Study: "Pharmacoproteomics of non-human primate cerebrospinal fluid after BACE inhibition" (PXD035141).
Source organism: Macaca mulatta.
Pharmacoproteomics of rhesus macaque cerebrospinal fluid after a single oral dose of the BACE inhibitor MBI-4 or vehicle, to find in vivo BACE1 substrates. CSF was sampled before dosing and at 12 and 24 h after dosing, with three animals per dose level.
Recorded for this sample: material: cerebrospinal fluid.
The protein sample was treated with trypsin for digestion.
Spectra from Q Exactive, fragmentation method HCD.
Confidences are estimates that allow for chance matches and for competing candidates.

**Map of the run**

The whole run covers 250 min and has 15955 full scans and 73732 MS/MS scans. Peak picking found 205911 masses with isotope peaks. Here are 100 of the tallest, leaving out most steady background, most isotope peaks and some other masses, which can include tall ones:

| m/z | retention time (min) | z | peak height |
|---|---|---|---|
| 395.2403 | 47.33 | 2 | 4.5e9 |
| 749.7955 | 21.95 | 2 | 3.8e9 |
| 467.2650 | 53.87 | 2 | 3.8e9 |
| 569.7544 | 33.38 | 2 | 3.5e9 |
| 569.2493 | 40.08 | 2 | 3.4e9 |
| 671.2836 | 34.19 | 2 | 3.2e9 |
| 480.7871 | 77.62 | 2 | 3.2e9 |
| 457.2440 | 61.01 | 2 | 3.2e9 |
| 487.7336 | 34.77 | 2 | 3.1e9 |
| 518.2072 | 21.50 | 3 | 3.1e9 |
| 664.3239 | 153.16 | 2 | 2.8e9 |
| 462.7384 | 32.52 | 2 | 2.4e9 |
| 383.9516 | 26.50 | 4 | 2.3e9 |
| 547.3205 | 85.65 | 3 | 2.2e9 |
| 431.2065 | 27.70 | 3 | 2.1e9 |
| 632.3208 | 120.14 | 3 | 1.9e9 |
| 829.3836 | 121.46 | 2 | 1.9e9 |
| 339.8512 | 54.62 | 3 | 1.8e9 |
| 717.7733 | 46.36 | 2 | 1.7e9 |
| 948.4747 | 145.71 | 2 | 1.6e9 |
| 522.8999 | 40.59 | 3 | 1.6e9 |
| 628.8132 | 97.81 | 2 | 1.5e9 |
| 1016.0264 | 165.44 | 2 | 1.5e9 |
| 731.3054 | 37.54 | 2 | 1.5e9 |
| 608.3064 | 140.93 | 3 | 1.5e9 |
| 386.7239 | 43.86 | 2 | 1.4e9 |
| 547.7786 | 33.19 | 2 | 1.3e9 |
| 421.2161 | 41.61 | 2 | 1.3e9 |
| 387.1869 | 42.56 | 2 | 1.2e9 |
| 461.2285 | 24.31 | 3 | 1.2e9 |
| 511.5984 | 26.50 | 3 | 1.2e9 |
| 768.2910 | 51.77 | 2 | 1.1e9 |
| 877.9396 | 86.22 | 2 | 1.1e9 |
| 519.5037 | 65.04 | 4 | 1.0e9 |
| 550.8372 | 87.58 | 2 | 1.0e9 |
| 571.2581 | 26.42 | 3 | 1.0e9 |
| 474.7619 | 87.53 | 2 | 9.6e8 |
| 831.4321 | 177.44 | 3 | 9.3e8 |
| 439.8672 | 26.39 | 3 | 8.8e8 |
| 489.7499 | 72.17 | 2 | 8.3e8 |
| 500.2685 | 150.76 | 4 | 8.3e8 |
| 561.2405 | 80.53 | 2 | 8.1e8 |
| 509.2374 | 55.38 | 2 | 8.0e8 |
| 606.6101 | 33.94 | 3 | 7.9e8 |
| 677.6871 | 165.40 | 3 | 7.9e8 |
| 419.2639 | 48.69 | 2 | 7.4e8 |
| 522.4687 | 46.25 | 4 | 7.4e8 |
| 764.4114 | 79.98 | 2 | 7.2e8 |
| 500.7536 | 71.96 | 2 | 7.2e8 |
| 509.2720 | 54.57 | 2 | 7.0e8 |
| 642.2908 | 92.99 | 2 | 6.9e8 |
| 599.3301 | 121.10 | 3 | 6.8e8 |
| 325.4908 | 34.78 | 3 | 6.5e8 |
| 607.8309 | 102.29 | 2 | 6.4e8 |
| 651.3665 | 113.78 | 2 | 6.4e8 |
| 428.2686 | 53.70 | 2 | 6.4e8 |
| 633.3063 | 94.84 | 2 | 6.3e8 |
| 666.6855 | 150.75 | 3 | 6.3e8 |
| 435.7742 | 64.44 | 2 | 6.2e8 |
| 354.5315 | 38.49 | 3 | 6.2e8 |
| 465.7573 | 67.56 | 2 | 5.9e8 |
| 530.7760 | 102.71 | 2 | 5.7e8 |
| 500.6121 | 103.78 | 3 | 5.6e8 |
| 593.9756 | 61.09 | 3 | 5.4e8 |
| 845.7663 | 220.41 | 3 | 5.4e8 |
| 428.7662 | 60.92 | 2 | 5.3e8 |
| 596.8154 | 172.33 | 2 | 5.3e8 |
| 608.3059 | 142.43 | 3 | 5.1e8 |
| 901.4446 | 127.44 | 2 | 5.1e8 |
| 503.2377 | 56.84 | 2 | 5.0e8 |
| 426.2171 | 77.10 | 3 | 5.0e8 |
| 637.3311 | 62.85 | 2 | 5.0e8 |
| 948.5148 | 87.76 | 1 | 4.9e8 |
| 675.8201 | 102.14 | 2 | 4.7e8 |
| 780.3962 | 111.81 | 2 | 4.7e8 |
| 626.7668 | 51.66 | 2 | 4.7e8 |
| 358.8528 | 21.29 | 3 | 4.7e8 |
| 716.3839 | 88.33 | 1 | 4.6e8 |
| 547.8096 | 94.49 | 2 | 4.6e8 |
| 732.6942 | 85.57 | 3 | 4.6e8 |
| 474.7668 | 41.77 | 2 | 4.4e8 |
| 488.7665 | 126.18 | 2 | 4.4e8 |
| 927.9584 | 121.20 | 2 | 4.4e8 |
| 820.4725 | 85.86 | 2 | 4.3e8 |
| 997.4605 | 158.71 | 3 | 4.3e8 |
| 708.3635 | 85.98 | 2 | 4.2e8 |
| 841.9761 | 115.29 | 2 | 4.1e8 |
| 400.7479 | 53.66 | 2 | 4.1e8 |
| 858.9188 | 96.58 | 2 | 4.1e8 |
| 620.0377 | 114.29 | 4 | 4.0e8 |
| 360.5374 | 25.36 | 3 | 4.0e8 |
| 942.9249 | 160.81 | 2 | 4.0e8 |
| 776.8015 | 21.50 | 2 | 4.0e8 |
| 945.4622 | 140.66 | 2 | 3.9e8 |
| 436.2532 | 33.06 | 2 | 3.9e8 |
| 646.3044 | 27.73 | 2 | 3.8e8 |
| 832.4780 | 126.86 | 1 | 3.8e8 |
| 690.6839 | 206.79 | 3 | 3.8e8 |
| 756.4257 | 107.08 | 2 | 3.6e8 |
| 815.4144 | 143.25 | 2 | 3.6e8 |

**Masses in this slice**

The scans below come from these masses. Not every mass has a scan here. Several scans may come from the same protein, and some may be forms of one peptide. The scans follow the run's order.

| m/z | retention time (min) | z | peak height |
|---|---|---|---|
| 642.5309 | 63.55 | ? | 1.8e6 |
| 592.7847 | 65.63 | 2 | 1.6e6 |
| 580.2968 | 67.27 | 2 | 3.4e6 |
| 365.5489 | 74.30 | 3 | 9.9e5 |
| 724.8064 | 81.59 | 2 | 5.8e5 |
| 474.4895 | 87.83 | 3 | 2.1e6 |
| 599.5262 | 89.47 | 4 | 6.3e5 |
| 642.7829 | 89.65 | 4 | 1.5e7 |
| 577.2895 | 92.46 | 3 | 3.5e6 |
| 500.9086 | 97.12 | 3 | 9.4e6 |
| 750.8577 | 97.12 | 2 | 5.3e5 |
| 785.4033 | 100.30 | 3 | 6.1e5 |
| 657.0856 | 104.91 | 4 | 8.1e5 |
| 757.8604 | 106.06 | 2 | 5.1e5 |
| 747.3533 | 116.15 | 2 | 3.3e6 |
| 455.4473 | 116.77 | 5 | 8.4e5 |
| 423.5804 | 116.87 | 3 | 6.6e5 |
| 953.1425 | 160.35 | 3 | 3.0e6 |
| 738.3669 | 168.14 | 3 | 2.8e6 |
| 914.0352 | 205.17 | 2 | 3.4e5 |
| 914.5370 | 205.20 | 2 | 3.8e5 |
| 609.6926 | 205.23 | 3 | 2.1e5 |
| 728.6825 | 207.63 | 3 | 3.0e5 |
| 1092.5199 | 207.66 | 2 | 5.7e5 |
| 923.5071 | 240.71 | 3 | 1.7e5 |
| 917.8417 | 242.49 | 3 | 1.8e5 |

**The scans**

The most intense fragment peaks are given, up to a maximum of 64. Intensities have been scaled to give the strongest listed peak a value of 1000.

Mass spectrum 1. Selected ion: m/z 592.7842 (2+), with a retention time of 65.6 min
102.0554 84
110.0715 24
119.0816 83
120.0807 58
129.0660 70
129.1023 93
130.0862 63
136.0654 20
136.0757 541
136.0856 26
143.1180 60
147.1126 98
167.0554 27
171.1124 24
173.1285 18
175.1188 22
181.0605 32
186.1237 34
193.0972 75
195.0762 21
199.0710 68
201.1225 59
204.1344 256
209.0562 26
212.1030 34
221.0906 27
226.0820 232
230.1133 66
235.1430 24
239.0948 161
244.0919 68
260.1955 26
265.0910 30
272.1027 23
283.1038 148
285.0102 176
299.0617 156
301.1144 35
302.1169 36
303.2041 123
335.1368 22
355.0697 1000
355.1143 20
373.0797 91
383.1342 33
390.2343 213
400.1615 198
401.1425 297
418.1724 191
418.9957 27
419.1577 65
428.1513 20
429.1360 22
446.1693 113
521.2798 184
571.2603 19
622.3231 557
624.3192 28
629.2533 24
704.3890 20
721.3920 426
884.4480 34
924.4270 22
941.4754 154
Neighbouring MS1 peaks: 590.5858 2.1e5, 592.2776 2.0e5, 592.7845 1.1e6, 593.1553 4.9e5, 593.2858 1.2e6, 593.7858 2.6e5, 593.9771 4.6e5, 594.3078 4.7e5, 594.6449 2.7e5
Interpreted peaks:
- y6, 622.3231
- immonium Y, 136.0757
- y7, 721.3920
- y2, 204.1344
- b2-H2O, 226.0820
- y4, 390.2343
- y5, 521.2798
- y9, 941.4754
- b3-H2O, 283.1038
- y3, 303.2041
- b4-H2O, 446.1693
- y1, 147.1126
- y1-H2O, 129.1023
- a1, 102.0554
- int. GY-CO, 193.0972
- b2, 244.0919
- y1-NH3, 130.0862
- int. VT, 201.1225
- b3, 301.1144
- y2-H2O, 186.1237
- y8, 884.4480
- int. GY, 221.0906
- int. NGY, 335.1368
- int. VT-CO, 173.1285
Peptide call: ENGYVTMSVGK [99%]

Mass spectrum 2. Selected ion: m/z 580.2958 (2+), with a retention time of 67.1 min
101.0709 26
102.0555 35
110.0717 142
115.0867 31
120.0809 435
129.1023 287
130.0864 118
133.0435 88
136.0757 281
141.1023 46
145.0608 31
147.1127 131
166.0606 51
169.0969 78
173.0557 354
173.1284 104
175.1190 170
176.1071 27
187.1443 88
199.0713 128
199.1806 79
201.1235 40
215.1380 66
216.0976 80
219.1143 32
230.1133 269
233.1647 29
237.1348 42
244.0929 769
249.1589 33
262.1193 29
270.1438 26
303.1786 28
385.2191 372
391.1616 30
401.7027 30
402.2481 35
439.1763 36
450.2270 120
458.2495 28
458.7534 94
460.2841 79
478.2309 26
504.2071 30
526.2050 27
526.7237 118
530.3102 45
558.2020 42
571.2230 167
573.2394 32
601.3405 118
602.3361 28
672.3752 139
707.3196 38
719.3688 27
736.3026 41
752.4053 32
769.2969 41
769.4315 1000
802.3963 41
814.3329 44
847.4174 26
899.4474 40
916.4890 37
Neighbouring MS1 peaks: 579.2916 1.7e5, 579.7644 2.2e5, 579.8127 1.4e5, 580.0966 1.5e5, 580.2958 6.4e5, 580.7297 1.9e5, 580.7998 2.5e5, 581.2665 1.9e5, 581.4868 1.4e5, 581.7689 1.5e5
Interpreted peaks:
- y7, 769.4315
- b3, 244.0929
- immonium F, 120.0809
- y7^2, 385.2191
- b2, 173.0557
- y1, 175.1190
- y6, 672.3752
- y5, 601.3405
- y8^2, 458.7534
- a3, 216.0976
- int. PA, 169.0969
- int. PA-CO, 141.1023
- y4, 530.3102
- y3, 402.2481
- int. AF, 219.1143
- y7-NH3, 752.4053
- a2, 145.0608
- b4, 391.1616
- y2, 303.1786
- immonium Q, 101.0709
Peptide call: DGAFPAAQVQR [99%]

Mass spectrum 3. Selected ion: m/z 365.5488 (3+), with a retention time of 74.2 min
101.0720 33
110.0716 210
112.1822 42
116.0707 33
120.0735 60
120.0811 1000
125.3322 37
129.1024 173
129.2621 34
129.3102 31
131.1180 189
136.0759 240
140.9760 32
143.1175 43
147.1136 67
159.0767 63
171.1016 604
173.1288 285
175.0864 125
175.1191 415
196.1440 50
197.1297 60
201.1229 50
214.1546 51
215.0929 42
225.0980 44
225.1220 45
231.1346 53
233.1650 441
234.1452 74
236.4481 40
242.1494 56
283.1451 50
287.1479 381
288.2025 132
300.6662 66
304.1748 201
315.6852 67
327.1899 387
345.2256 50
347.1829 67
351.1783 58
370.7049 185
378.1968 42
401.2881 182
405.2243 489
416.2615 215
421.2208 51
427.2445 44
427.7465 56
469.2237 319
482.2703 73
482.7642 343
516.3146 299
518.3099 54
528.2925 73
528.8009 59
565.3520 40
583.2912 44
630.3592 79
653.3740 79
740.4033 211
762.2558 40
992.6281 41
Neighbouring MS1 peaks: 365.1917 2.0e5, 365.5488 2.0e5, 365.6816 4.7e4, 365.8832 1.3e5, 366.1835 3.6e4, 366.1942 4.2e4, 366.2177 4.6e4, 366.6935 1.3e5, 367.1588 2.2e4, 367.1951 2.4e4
Interpreted peaks:
- y1, 175.1191
- y5^2, 327.1899
- y8-NH3^2, 482.7642
- y4, 516.3146
- y6, 740.4033
- immonium H, 110.0716
- y6^2, 370.7049
- y3, 401.2881
- y2, 288.2025
- y5, 653.3740
- y8-H2O^2, 482.2703
- b2, 242.1494
- a2, 214.1546
- b2-NH3, 225.1220
- y7^2, 427.2445
- immonium Q, 101.0720
Peptide call: LQLSHDLLR [99%]

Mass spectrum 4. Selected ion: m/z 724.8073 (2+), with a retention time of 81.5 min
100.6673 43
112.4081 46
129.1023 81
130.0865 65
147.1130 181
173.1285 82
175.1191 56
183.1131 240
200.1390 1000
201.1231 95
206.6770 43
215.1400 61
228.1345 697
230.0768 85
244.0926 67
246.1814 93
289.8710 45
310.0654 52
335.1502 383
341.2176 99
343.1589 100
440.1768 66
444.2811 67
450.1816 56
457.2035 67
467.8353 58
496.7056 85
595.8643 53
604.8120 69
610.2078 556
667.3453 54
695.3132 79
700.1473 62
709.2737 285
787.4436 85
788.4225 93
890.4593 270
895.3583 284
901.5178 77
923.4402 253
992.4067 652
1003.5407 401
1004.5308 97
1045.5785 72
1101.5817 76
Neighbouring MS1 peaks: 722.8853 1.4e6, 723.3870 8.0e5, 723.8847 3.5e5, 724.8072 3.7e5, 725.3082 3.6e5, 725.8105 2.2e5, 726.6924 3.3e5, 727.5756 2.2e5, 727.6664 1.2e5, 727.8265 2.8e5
Interpreted peaks:
- a2, 200.1390
- b2, 228.1345
- y7, 992.4067
- y4, 610.2078
- y2, 335.1502
- y5, 709.2737
- y6, 895.3583
- b3, 343.1589
- int. ND, 230.0768
- y7^2, 496.7056
- b4, 457.2035
- b4-NH3, 440.1768
- y1, 175.1191
- y3, 450.1816
Peptide call: LNDNPWVC[Carbamidomethyl]DC[Carbamidomethyl]R [99%]

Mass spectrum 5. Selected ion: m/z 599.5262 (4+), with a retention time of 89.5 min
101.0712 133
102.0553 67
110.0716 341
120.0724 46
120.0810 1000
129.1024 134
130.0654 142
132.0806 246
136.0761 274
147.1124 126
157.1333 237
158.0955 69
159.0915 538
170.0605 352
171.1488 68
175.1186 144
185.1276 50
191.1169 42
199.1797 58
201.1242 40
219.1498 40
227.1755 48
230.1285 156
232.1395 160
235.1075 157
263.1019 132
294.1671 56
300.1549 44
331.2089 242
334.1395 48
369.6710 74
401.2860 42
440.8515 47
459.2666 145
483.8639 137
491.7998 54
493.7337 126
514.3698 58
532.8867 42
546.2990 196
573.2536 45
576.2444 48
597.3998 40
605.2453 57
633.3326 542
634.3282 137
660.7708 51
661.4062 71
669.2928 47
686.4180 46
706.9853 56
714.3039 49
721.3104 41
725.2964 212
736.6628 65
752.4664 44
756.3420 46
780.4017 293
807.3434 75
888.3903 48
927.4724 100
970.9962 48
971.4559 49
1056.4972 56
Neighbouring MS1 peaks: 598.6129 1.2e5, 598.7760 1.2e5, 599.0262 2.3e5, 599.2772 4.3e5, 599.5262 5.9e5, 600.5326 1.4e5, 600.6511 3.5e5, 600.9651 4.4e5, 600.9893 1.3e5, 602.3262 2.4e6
Interpreted peaks:
- immonium F, 120.0810
- y6, 633.3326
- immonium W, 159.0915
- immonium H, 110.0716
- y7, 780.4017
- y3, 331.2089
- b12-NH3^2, 725.2964
- y5, 546.2990
- y2, 232.1395
- int. FS, 235.1075
- a2, 230.1285
- y4, 459.2666
- y1, 175.1186
- immonium Q, 101.0712
- y8, 927.4724
- b13^2, 807.3434
- b6^2, 369.6710
- y1-NH3, 158.0955
- immonium E, 102.0553
- y9, 1056.4972
- b11-NH3^2, 660.7708
- y15-NH3^2, 888.3903
- int. GFE, 334.1395
- b11^2, 669.2928
- b18^3, 721.3104
Peptide call: WAQSQHGFEHEEFFSSQVGR at M+2 [99%]

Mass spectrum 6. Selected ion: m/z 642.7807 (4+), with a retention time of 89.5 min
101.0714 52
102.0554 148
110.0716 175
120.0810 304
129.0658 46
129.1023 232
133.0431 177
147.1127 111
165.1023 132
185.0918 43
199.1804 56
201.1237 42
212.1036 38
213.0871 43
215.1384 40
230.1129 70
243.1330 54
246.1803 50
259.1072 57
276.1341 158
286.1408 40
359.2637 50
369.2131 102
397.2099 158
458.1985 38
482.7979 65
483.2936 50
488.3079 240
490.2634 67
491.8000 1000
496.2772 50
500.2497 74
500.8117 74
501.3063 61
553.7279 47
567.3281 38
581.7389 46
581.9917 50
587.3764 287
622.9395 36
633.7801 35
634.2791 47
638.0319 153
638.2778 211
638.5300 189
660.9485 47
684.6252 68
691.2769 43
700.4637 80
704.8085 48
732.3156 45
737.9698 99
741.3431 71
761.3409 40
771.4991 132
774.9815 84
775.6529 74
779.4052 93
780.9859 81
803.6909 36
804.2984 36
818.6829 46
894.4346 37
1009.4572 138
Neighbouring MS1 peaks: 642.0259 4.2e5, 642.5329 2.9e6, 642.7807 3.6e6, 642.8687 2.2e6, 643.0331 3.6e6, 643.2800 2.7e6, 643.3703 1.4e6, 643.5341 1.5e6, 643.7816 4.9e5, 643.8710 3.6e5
Interpreted peaks: no assignments
Peptide call: unassigned

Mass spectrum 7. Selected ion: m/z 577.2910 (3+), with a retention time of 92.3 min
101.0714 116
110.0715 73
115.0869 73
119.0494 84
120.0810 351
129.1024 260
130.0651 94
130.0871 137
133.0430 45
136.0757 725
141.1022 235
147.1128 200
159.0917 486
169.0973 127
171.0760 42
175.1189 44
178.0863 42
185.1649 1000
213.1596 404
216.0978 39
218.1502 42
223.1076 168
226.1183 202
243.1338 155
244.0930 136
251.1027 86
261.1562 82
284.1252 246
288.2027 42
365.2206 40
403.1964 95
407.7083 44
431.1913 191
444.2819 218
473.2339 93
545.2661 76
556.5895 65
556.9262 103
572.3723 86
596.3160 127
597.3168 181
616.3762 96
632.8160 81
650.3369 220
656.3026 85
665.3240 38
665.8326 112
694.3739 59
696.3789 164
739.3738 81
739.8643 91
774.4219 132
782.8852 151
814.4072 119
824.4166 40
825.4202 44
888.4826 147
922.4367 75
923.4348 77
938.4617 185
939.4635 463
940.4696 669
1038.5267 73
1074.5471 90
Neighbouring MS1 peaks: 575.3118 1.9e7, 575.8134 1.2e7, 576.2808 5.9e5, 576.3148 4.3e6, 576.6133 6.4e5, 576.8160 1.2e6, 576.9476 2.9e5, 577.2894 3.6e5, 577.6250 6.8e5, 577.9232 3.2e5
Interpreted peaks:
- immonium W, 159.0917
- immonium F, 120.0810
- y1-H2O, 129.1024
- b3, 284.1252
- a2, 141.1022
- y11^2, 650.3369
- y4, 444.2819
- y1, 147.1128
- b4, 431.1913
- y8, 888.4826
- y1-NH3, 130.0871
- y7, 774.4219
- b2, 169.0973
- immonium Q, 101.0714
- a4, 403.1964
- y9, 1074.5471
- y5, 572.3723
- b6, 656.3026
Peptide call: PADFPQWNSDKPSLK [99%]

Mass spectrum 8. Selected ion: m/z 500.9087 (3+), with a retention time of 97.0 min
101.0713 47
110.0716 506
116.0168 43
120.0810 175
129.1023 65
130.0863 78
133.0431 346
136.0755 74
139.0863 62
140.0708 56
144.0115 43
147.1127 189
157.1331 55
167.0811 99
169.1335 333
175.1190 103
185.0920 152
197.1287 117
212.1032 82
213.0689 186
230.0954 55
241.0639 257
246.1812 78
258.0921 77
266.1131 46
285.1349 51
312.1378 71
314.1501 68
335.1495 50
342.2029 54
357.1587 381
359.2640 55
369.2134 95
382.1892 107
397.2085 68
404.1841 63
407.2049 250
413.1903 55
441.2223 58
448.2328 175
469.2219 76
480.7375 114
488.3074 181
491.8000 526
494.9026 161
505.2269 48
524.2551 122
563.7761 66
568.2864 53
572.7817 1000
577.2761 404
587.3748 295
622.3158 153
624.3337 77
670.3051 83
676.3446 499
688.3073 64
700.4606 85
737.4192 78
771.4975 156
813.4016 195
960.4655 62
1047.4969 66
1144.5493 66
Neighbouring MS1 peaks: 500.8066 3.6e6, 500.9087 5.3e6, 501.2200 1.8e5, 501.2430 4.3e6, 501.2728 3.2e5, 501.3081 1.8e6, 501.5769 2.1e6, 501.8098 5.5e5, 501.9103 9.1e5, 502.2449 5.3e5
Interpreted peaks:
- y9^2, 572.7817
- immonium H, 110.0716
- y5, 676.3446
- y4, 577.2761
- b3, 357.1587
- a1, 133.0431
- int. PV-CO, 169.1335
- y6^2, 407.2049
- y6, 813.4016
- y3, 448.2328
- immonium F, 120.0810
- parent-H2O^3, 494.9026
- y10^2, 622.3158
- int. PS, 185.0920
- y8^2, 524.2551
- int. PV, 197.1287
- y7^2, 480.7375
- y9^3, 382.1892
- y1, 175.1190
- int. PS-H2O, 167.0811
- b6-H2O, 670.3051
- b2, 258.0921
- int. PSFH, 469.2219
- y9, 1144.5493
- y8, 1047.4969
- y9-H2O^2, 563.7761
- b6, 688.3073
- b7-H2O^2, 404.1841
- y7, 960.4655
- a2, 230.0954
- b7^2, 413.1903
- int. VEL, 342.2029
- int. PSFHV, 568.2864
- int. FH, 285.1349
- y2, 335.1495
Peptide call: C[Carbamidomethyl]PVPSFHVELC[Carbamidomethyl]R [99%]

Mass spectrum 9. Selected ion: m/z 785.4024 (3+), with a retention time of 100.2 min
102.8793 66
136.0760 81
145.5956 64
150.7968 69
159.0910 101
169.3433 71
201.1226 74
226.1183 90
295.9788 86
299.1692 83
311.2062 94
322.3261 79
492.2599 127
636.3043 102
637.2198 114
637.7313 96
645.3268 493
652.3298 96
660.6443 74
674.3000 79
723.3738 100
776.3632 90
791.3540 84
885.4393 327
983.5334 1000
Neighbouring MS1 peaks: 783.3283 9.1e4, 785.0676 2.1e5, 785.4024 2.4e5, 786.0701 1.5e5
Interpreted peaks:
- y10, 983.5334
- y6, 645.3268
- y10^2, 492.2599
- int. PQ, 226.1183
- int. QGL, 299.1692
- b2, 201.1226
Peptide call: VTTSC[Carbamidomethyl]PQQGLQAVPAGIPASSQR at M+1 [60%]

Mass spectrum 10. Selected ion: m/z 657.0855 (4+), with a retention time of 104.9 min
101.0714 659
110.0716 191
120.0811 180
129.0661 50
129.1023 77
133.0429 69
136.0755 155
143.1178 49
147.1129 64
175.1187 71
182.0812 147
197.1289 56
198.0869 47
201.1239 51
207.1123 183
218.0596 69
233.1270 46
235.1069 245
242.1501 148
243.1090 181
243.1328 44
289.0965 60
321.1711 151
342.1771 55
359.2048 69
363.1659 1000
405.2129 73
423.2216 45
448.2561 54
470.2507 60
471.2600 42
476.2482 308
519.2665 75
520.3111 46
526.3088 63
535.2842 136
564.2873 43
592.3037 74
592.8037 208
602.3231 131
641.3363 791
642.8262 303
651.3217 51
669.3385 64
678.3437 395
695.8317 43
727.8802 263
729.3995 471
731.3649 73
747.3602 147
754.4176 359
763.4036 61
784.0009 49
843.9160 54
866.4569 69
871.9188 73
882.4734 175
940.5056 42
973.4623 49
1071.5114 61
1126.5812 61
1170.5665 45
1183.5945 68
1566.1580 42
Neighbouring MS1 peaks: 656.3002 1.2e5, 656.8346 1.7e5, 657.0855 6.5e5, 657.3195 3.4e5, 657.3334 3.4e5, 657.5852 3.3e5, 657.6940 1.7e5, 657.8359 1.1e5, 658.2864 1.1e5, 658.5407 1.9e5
Interpreted peaks:
- b6, 641.3363
- immonium Q, 101.0714
- y6, 729.3995
- y12^2, 678.3437
- b7, 754.4176
- y11^2, 642.8262
- y13^2, 727.8802
- y10^2 M+1, 592.8037
- immonium H, 110.0716
- b8, 882.4734
- immonium Y, 136.0755
- b6^2, 321.1711
- int. LQ, 242.1501
- y4, 519.2665
- y10^2, 592.3037
- y16^2, 871.9188
- y1, 175.1187
- y7, 866.4569
- immonium C(cam), 133.0429
- int. GC[Carbamidomethyl], 218.0596
- y10, 1183.5945
- y12-H2O^2, 669.3385
- b5, 526.3088
- y9, 1126.5812
- y14^2, 763.4036
- int. GC[Carbamidomethyl]A, 289.0965
- b9^2, 470.2507
- b11, 1170.5665
Peptide call: RLAANDLQGC[Carbamidomethyl]AVATGPYHPIWTGR at M+1 [99%]

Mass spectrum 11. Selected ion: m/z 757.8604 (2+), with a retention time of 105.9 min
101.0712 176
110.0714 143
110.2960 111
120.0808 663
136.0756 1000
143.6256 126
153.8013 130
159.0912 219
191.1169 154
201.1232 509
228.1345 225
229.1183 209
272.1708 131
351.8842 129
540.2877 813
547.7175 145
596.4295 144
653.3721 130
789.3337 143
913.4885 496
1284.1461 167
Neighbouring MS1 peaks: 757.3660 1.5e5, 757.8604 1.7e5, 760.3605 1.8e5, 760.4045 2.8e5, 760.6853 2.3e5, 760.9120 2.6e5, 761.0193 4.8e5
Interpreted peaks:
- immonium Y, 136.0756
- y5, 540.2877
- a2, 201.1232
- y8, 913.4885
- b2, 229.1183
- y2, 272.1708
- y6, 653.3721
Peptide call: DLEEDPYLPGNPR [90%]

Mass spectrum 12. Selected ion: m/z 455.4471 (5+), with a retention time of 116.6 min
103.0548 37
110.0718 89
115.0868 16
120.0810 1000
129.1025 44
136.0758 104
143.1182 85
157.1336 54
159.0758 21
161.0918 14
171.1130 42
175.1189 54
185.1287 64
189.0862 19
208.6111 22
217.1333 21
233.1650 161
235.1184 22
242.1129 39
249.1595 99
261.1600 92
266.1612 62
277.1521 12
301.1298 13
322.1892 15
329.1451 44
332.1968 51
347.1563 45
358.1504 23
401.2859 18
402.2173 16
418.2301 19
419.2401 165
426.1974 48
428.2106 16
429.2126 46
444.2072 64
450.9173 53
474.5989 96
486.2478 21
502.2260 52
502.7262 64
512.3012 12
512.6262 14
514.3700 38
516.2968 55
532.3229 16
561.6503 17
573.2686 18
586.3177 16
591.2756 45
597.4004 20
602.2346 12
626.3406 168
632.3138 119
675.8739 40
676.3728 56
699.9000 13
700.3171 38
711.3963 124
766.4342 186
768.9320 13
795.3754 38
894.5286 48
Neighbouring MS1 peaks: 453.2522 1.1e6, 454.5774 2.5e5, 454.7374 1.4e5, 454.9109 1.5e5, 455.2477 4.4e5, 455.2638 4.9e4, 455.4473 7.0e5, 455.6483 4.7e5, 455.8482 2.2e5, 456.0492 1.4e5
Interpreted peaks:
- immonium F, 120.0810
- y6, 766.4342
- y10^2, 626.3406
- y3, 419.2401
- int. FL-CO, 233.1650
- y12^2, 711.3963
- immonium Y, 136.0758
- y12^3, 474.5989
- int. FL, 261.1600
- immonium H, 110.0718
- int. AV-CO, 143.1182
- b5, 444.2072
- int. LA, 185.1287
- int. HK, 266.1612
- y11^2 M+1, 676.3728
- y8^2, 516.2968
- y1, 175.1189
- int. LA-CO, 157.1336
- y11^3, 450.9173
- int. FLA, 332.1968
- b5-H2O, 426.1974
- y7, 894.5286
- b6, 591.2756
- b4, 347.1563
- b4-H2O, 329.1451
- int. AV, 171.1130
- y11^2, 675.8739
- b3-H2O, 242.1129
- int. GYH, 358.1504
- int. PH, 235.1184
- int. GYHK, 486.2478
- int. SA, 159.0758
- b2, 189.0862
- b6-H2O, 573.2686
- y4, 532.3229
- y3-NH3, 402.2173
- y2, 322.1892
- a2, 161.0918
- int. YH, 301.1298
Peptide call: TSASPFFLAVGYHKPHIPFR at M+1 [99%]

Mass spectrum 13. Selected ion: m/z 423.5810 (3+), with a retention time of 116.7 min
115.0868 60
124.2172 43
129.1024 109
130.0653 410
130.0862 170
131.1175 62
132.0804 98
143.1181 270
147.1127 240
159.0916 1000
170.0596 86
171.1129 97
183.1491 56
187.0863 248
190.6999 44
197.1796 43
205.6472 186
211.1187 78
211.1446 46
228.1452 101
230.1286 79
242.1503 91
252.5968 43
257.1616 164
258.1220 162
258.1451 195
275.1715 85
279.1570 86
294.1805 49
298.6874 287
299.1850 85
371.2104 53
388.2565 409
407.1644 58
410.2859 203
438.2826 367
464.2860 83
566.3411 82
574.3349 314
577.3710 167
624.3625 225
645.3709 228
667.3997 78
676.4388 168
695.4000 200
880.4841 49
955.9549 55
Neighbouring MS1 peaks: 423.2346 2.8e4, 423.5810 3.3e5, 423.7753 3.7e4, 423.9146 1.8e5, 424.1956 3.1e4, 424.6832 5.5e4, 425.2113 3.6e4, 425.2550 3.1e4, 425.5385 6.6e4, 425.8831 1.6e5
Interpreted peaks:
- immonium W, 159.0916
- y3, 388.2565
- b4, 438.2826
- y4, 574.3349
- y1, 147.1127
- y5, 645.3709
- b5, 624.3625
- a4, 410.2859
- b6, 695.4000
- y2-NH3, 258.1451
- y1-NH3, 130.0862
- y2-H2O, 257.1616
- int. WA, 258.1220
- y1-H2O, 129.1024
- b2, 228.1452
- int. LQ, 242.1503
- y4-NH3^2, 279.1570
- y2, 275.1715
- int. WA-CO, 230.1286
- b2-NH3, 211.1187
- a6, 667.3997
- int. PL-CO, 183.1491
- int. LWA, 371.2104
- int. PL, 211.1446
Peptide call: ARPLWAWLQK [99%]

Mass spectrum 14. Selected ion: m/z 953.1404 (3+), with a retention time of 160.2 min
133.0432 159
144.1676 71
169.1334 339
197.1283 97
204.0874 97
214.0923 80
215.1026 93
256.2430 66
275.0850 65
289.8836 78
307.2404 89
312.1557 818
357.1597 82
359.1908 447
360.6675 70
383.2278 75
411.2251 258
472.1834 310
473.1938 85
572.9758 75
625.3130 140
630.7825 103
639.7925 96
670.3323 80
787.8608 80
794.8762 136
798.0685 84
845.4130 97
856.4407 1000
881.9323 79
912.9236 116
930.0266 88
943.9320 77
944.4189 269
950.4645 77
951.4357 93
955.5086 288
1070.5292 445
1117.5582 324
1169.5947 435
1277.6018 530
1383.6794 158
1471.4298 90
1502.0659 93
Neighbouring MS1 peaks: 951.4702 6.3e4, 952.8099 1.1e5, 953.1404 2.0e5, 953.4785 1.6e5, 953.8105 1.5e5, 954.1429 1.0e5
Interpreted peaks:
- y8, 856.4407
- int. PVD, 312.1557
- b12, 1277.6018
- y3, 359.1908
- y10, 1070.5292
- y11, 1169.5947
- int. PV-CO, 169.1334
- b11, 1117.5582
- int. C[Carbamidomethyl]PVD, 472.1834
- y9, 955.5086
- int. PVDV, 411.2251
- immonium C(cam), 133.0432
- y13, 1383.6794
- int. PVDVVD, 625.3130
- b15^2, 794.8762
- b12-NH3^2, 630.7825
- int. PV, 197.1283
- int. VD, 215.1026
- int. C[Carbamidomethyl]PV, 357.1597
Peptide call: GPDGELHANLLC[Carbamidomethyl]PVDVVDVPEGTLPDK at M+1 [90%]

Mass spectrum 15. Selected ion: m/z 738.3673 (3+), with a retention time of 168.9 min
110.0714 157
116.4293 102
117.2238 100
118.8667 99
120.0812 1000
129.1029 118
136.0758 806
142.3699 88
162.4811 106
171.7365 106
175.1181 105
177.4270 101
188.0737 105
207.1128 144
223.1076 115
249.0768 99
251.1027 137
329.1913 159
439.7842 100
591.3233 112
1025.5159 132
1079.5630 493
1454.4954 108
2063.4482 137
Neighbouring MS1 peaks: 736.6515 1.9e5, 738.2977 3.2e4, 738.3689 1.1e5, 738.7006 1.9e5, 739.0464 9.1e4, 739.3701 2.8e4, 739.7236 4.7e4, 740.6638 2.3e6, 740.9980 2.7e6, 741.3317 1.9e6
Interpreted peaks:
- immonium F, 120.0812
- immonium Y, 136.0758
- y9, 1079.5630
- y3, 329.1913
- immonium H, 110.0714
- b2, 251.1027
- y18^2, 1025.5159
- a2, 223.1076
- y5, 591.3233
- y1, 175.1181
Peptide call: YSNFDVATHVPLMFYVPGR [90%]

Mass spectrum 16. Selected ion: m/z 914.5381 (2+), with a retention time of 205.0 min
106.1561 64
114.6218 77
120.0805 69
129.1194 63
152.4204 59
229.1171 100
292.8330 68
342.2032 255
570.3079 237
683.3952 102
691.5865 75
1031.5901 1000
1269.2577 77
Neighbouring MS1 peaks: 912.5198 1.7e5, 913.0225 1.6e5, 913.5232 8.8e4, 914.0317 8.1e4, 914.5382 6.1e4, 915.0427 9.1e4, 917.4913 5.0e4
Interpreted peaks:
- y9, 1031.5901
- b3, 342.2032
- b5, 570.3079
- b6, 683.3952
- b2, 229.1171
Peptide call: EVILDLIPYEGIVVVR at M+1 [90%]

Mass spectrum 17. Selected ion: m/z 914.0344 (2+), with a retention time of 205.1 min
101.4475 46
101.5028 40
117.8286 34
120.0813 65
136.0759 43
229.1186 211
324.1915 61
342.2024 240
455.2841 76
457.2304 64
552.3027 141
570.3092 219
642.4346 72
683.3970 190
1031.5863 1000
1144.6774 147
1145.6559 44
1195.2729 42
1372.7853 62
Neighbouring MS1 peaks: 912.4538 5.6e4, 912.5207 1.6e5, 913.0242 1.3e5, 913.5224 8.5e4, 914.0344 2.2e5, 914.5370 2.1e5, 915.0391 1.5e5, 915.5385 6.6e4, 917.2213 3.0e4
Interpreted peaks:
- y9, 1031.5863
- b3, 342.2024
- b5, 570.3092
- b2, 229.1186
- b6, 683.3970
- y10, 1144.6774
- b5-H2O, 552.3027
- b4, 455.2841
- y6, 642.4346
- y12, 1372.7853
- b3-H2O, 324.1915
- immonium Y, 136.0759
Peptide call: EVILDLIPYEGIVVVR [90%]

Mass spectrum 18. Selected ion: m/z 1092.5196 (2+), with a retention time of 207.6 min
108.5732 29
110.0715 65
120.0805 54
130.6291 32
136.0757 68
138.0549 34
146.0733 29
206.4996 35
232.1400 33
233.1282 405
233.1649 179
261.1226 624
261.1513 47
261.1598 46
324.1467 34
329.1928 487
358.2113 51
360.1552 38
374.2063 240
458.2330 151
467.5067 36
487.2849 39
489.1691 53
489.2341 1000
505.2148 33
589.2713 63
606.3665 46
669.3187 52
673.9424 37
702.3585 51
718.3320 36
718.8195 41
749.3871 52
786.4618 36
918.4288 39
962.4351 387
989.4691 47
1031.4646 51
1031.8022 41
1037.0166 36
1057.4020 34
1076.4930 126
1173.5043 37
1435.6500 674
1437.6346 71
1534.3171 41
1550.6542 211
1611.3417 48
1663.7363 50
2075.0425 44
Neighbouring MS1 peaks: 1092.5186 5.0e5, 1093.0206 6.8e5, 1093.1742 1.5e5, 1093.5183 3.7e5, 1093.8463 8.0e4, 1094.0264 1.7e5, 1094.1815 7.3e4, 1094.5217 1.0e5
Interpreted peaks:
- int. PYLD, 489.2341
- y13, 1435.6500
- int. PY, 261.1226
- y3, 329.1928
- int. PY-CO, 233.1282
- y17^2, 962.4351
- int. PYL, 374.2063
- y14, 1550.6542
- a2, 233.1649
- y4, 458.2330
- y10, 1076.4930
- immonium Y, 136.0757
- y5, 589.2713
- immonium F, 120.0805
- b6, 749.3871
- b3, 358.2113
- y6, 702.3585
- y15, 1663.7363
- y9, 989.4691
- b2, 261.1598
- y8, 918.4288
- int. DPF, 360.1552
- y11-H2O, 1173.5043
- y13^2, 718.3320
- y2, 232.1400
Peptide call: LFPYLDPFDSASELMEPGR [99%]

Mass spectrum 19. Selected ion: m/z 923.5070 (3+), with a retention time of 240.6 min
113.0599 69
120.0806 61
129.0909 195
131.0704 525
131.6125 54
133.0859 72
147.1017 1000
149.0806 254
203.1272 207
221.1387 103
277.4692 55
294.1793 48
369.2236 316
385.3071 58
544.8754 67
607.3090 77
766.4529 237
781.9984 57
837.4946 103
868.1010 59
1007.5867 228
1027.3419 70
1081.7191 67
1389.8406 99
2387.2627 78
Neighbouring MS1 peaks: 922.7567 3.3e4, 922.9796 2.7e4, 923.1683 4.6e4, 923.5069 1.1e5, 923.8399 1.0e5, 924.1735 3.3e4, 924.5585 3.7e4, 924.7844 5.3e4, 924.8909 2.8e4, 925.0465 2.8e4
Interpreted peaks:
- y3, 369.2236
- y7, 766.4529
- y10, 1007.5867
- y8, 837.4946
- y14, 1389.8406
- immonium F, 120.0806
- int. VPP, 294.1793
Peptide call: QSM[Oxidation]DLVELVSLFPTLAGLAGLQVPPR at M+1 [55%]

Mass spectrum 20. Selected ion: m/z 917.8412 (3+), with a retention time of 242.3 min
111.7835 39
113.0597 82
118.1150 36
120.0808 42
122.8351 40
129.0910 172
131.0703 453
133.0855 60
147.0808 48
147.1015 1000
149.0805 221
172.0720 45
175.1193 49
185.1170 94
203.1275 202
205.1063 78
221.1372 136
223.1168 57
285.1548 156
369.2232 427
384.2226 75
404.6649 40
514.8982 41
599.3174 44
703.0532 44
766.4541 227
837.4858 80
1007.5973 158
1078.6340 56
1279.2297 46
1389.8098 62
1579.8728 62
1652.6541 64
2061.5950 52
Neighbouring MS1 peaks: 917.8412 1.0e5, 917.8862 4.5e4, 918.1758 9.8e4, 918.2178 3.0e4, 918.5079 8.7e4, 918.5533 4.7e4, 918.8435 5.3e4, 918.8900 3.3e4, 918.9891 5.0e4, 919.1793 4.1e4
Interpreted peaks:
- y3, 369.2232
- y7, 766.4541
- y10, 1007.5973
- y3^2, 185.1170
- y8, 837.4858
- y14, 1389.8098
- y11, 1078.6340
- y1, 175.1193
- immonium F, 120.0808
Peptide call: QSMDLVELVSLFPTLAGLAGLQVPPR [90%]

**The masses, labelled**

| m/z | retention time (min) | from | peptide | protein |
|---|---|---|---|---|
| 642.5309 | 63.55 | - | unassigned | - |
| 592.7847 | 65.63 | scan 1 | ENGYVTMSVGK | IDS |
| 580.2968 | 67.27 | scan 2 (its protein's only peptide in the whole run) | DGAFPAAQVQR | ST6GAL2 (rests on one peptide) |
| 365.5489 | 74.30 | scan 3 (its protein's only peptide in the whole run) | LQLSHDLLR | NMB (rests on one peptide) |
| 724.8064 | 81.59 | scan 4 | LNDNPWVC[Carbamidomethyl]DC[Carbamidomethyl]R | RTN4R |
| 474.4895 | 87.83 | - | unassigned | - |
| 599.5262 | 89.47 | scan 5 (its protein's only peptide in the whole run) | WAQSQHGFEHEEFFSSQVGR at M+2 | ST6GAL2 (rests on one peptide) |
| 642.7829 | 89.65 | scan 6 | unassigned | - |
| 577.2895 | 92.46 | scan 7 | PADFPQWNSDKPSLK | IDS |
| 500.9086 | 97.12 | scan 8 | C[Carbamidomethyl]PVPSFHVELC[Carbamidomethyl]R | IDS |
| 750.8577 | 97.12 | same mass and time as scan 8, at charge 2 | C[Carbamidomethyl]PVPSFHVELC[Carbamidomethyl]R | IDS |
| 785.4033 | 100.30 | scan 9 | VTTSC[Carbamidomethyl]PQQGLQAVPAGIPASSQR at M+1 (uncertain) | RTN4R, if the peptide is right |
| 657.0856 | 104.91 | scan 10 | RLAANDLQGC[Carbamidomethyl]AVATGPYHPIWTGR at M+1 | RTN4R |
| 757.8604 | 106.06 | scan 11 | DLEEDPYLPGNPR | IDS |
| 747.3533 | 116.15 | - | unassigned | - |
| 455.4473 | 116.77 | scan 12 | TSASPFFLAVGYHKPHIPFR at M+1 | IDS |
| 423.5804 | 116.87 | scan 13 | ARPLWAWLQK | RTN4R |
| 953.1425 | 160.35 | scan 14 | GPDGELHANLLC[Carbamidomethyl]PVDVVDVPEGTLPDK at M+1 | IDS |
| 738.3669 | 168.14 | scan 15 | YSNFDVATHVPLMFYVPGR | IDS |
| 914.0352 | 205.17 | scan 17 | EVILDLIPYEGIVVVR | Sulfhydryl oxidase (G7NF77) |
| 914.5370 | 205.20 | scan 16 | EVILDLIPYEGIVVVR at M+1 | Sulfhydryl oxidase (G7NF77) |
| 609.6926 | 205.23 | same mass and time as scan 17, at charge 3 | EVILDLIPYEGIVVVR | Sulfhydryl oxidase (G7NF77) |
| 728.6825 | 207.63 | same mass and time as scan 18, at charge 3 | LFPYLDPFDSASELMEPGR | IDS |
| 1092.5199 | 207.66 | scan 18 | LFPYLDPFDSASELMEPGR | IDS |
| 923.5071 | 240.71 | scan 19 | QSM[Oxidation]DLVELVSLFPTLAGLAGLQVPPR at M+1 (uncertain) | IDS, if the peptide is right |
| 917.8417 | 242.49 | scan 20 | QSMDLVELVSLFPTLAGLAGLQVPPR | IDS |

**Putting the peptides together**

- Scans 1, 7, 8, 11, 12, 14, 15, 18 and 20: 9 peptides of Iduronate 2-sulfatase (IDS, H9FTX2). These scans cover residues 125-135, 173-199, 214-233, 348-366, 377-433, 446-458 and 469-483 of its 550 residues. Scan 19 may belong here too.
- Scans 2 and 5: 2 peptides of Beta-galactoside alpha-2,6-sialyltransferase 2 (ST6GAL2, F7GGB1). These scans cover residues 99-118 and 160-170 of its 529 residues.
- Scans 4, 10 and 13: 3 peptides of Reticulon 4 receptor (RTN4R, A0A5F8AFG6). These scans cover residues 322-342 and 365-388 of its 538 residues. Scan 9 may belong here too.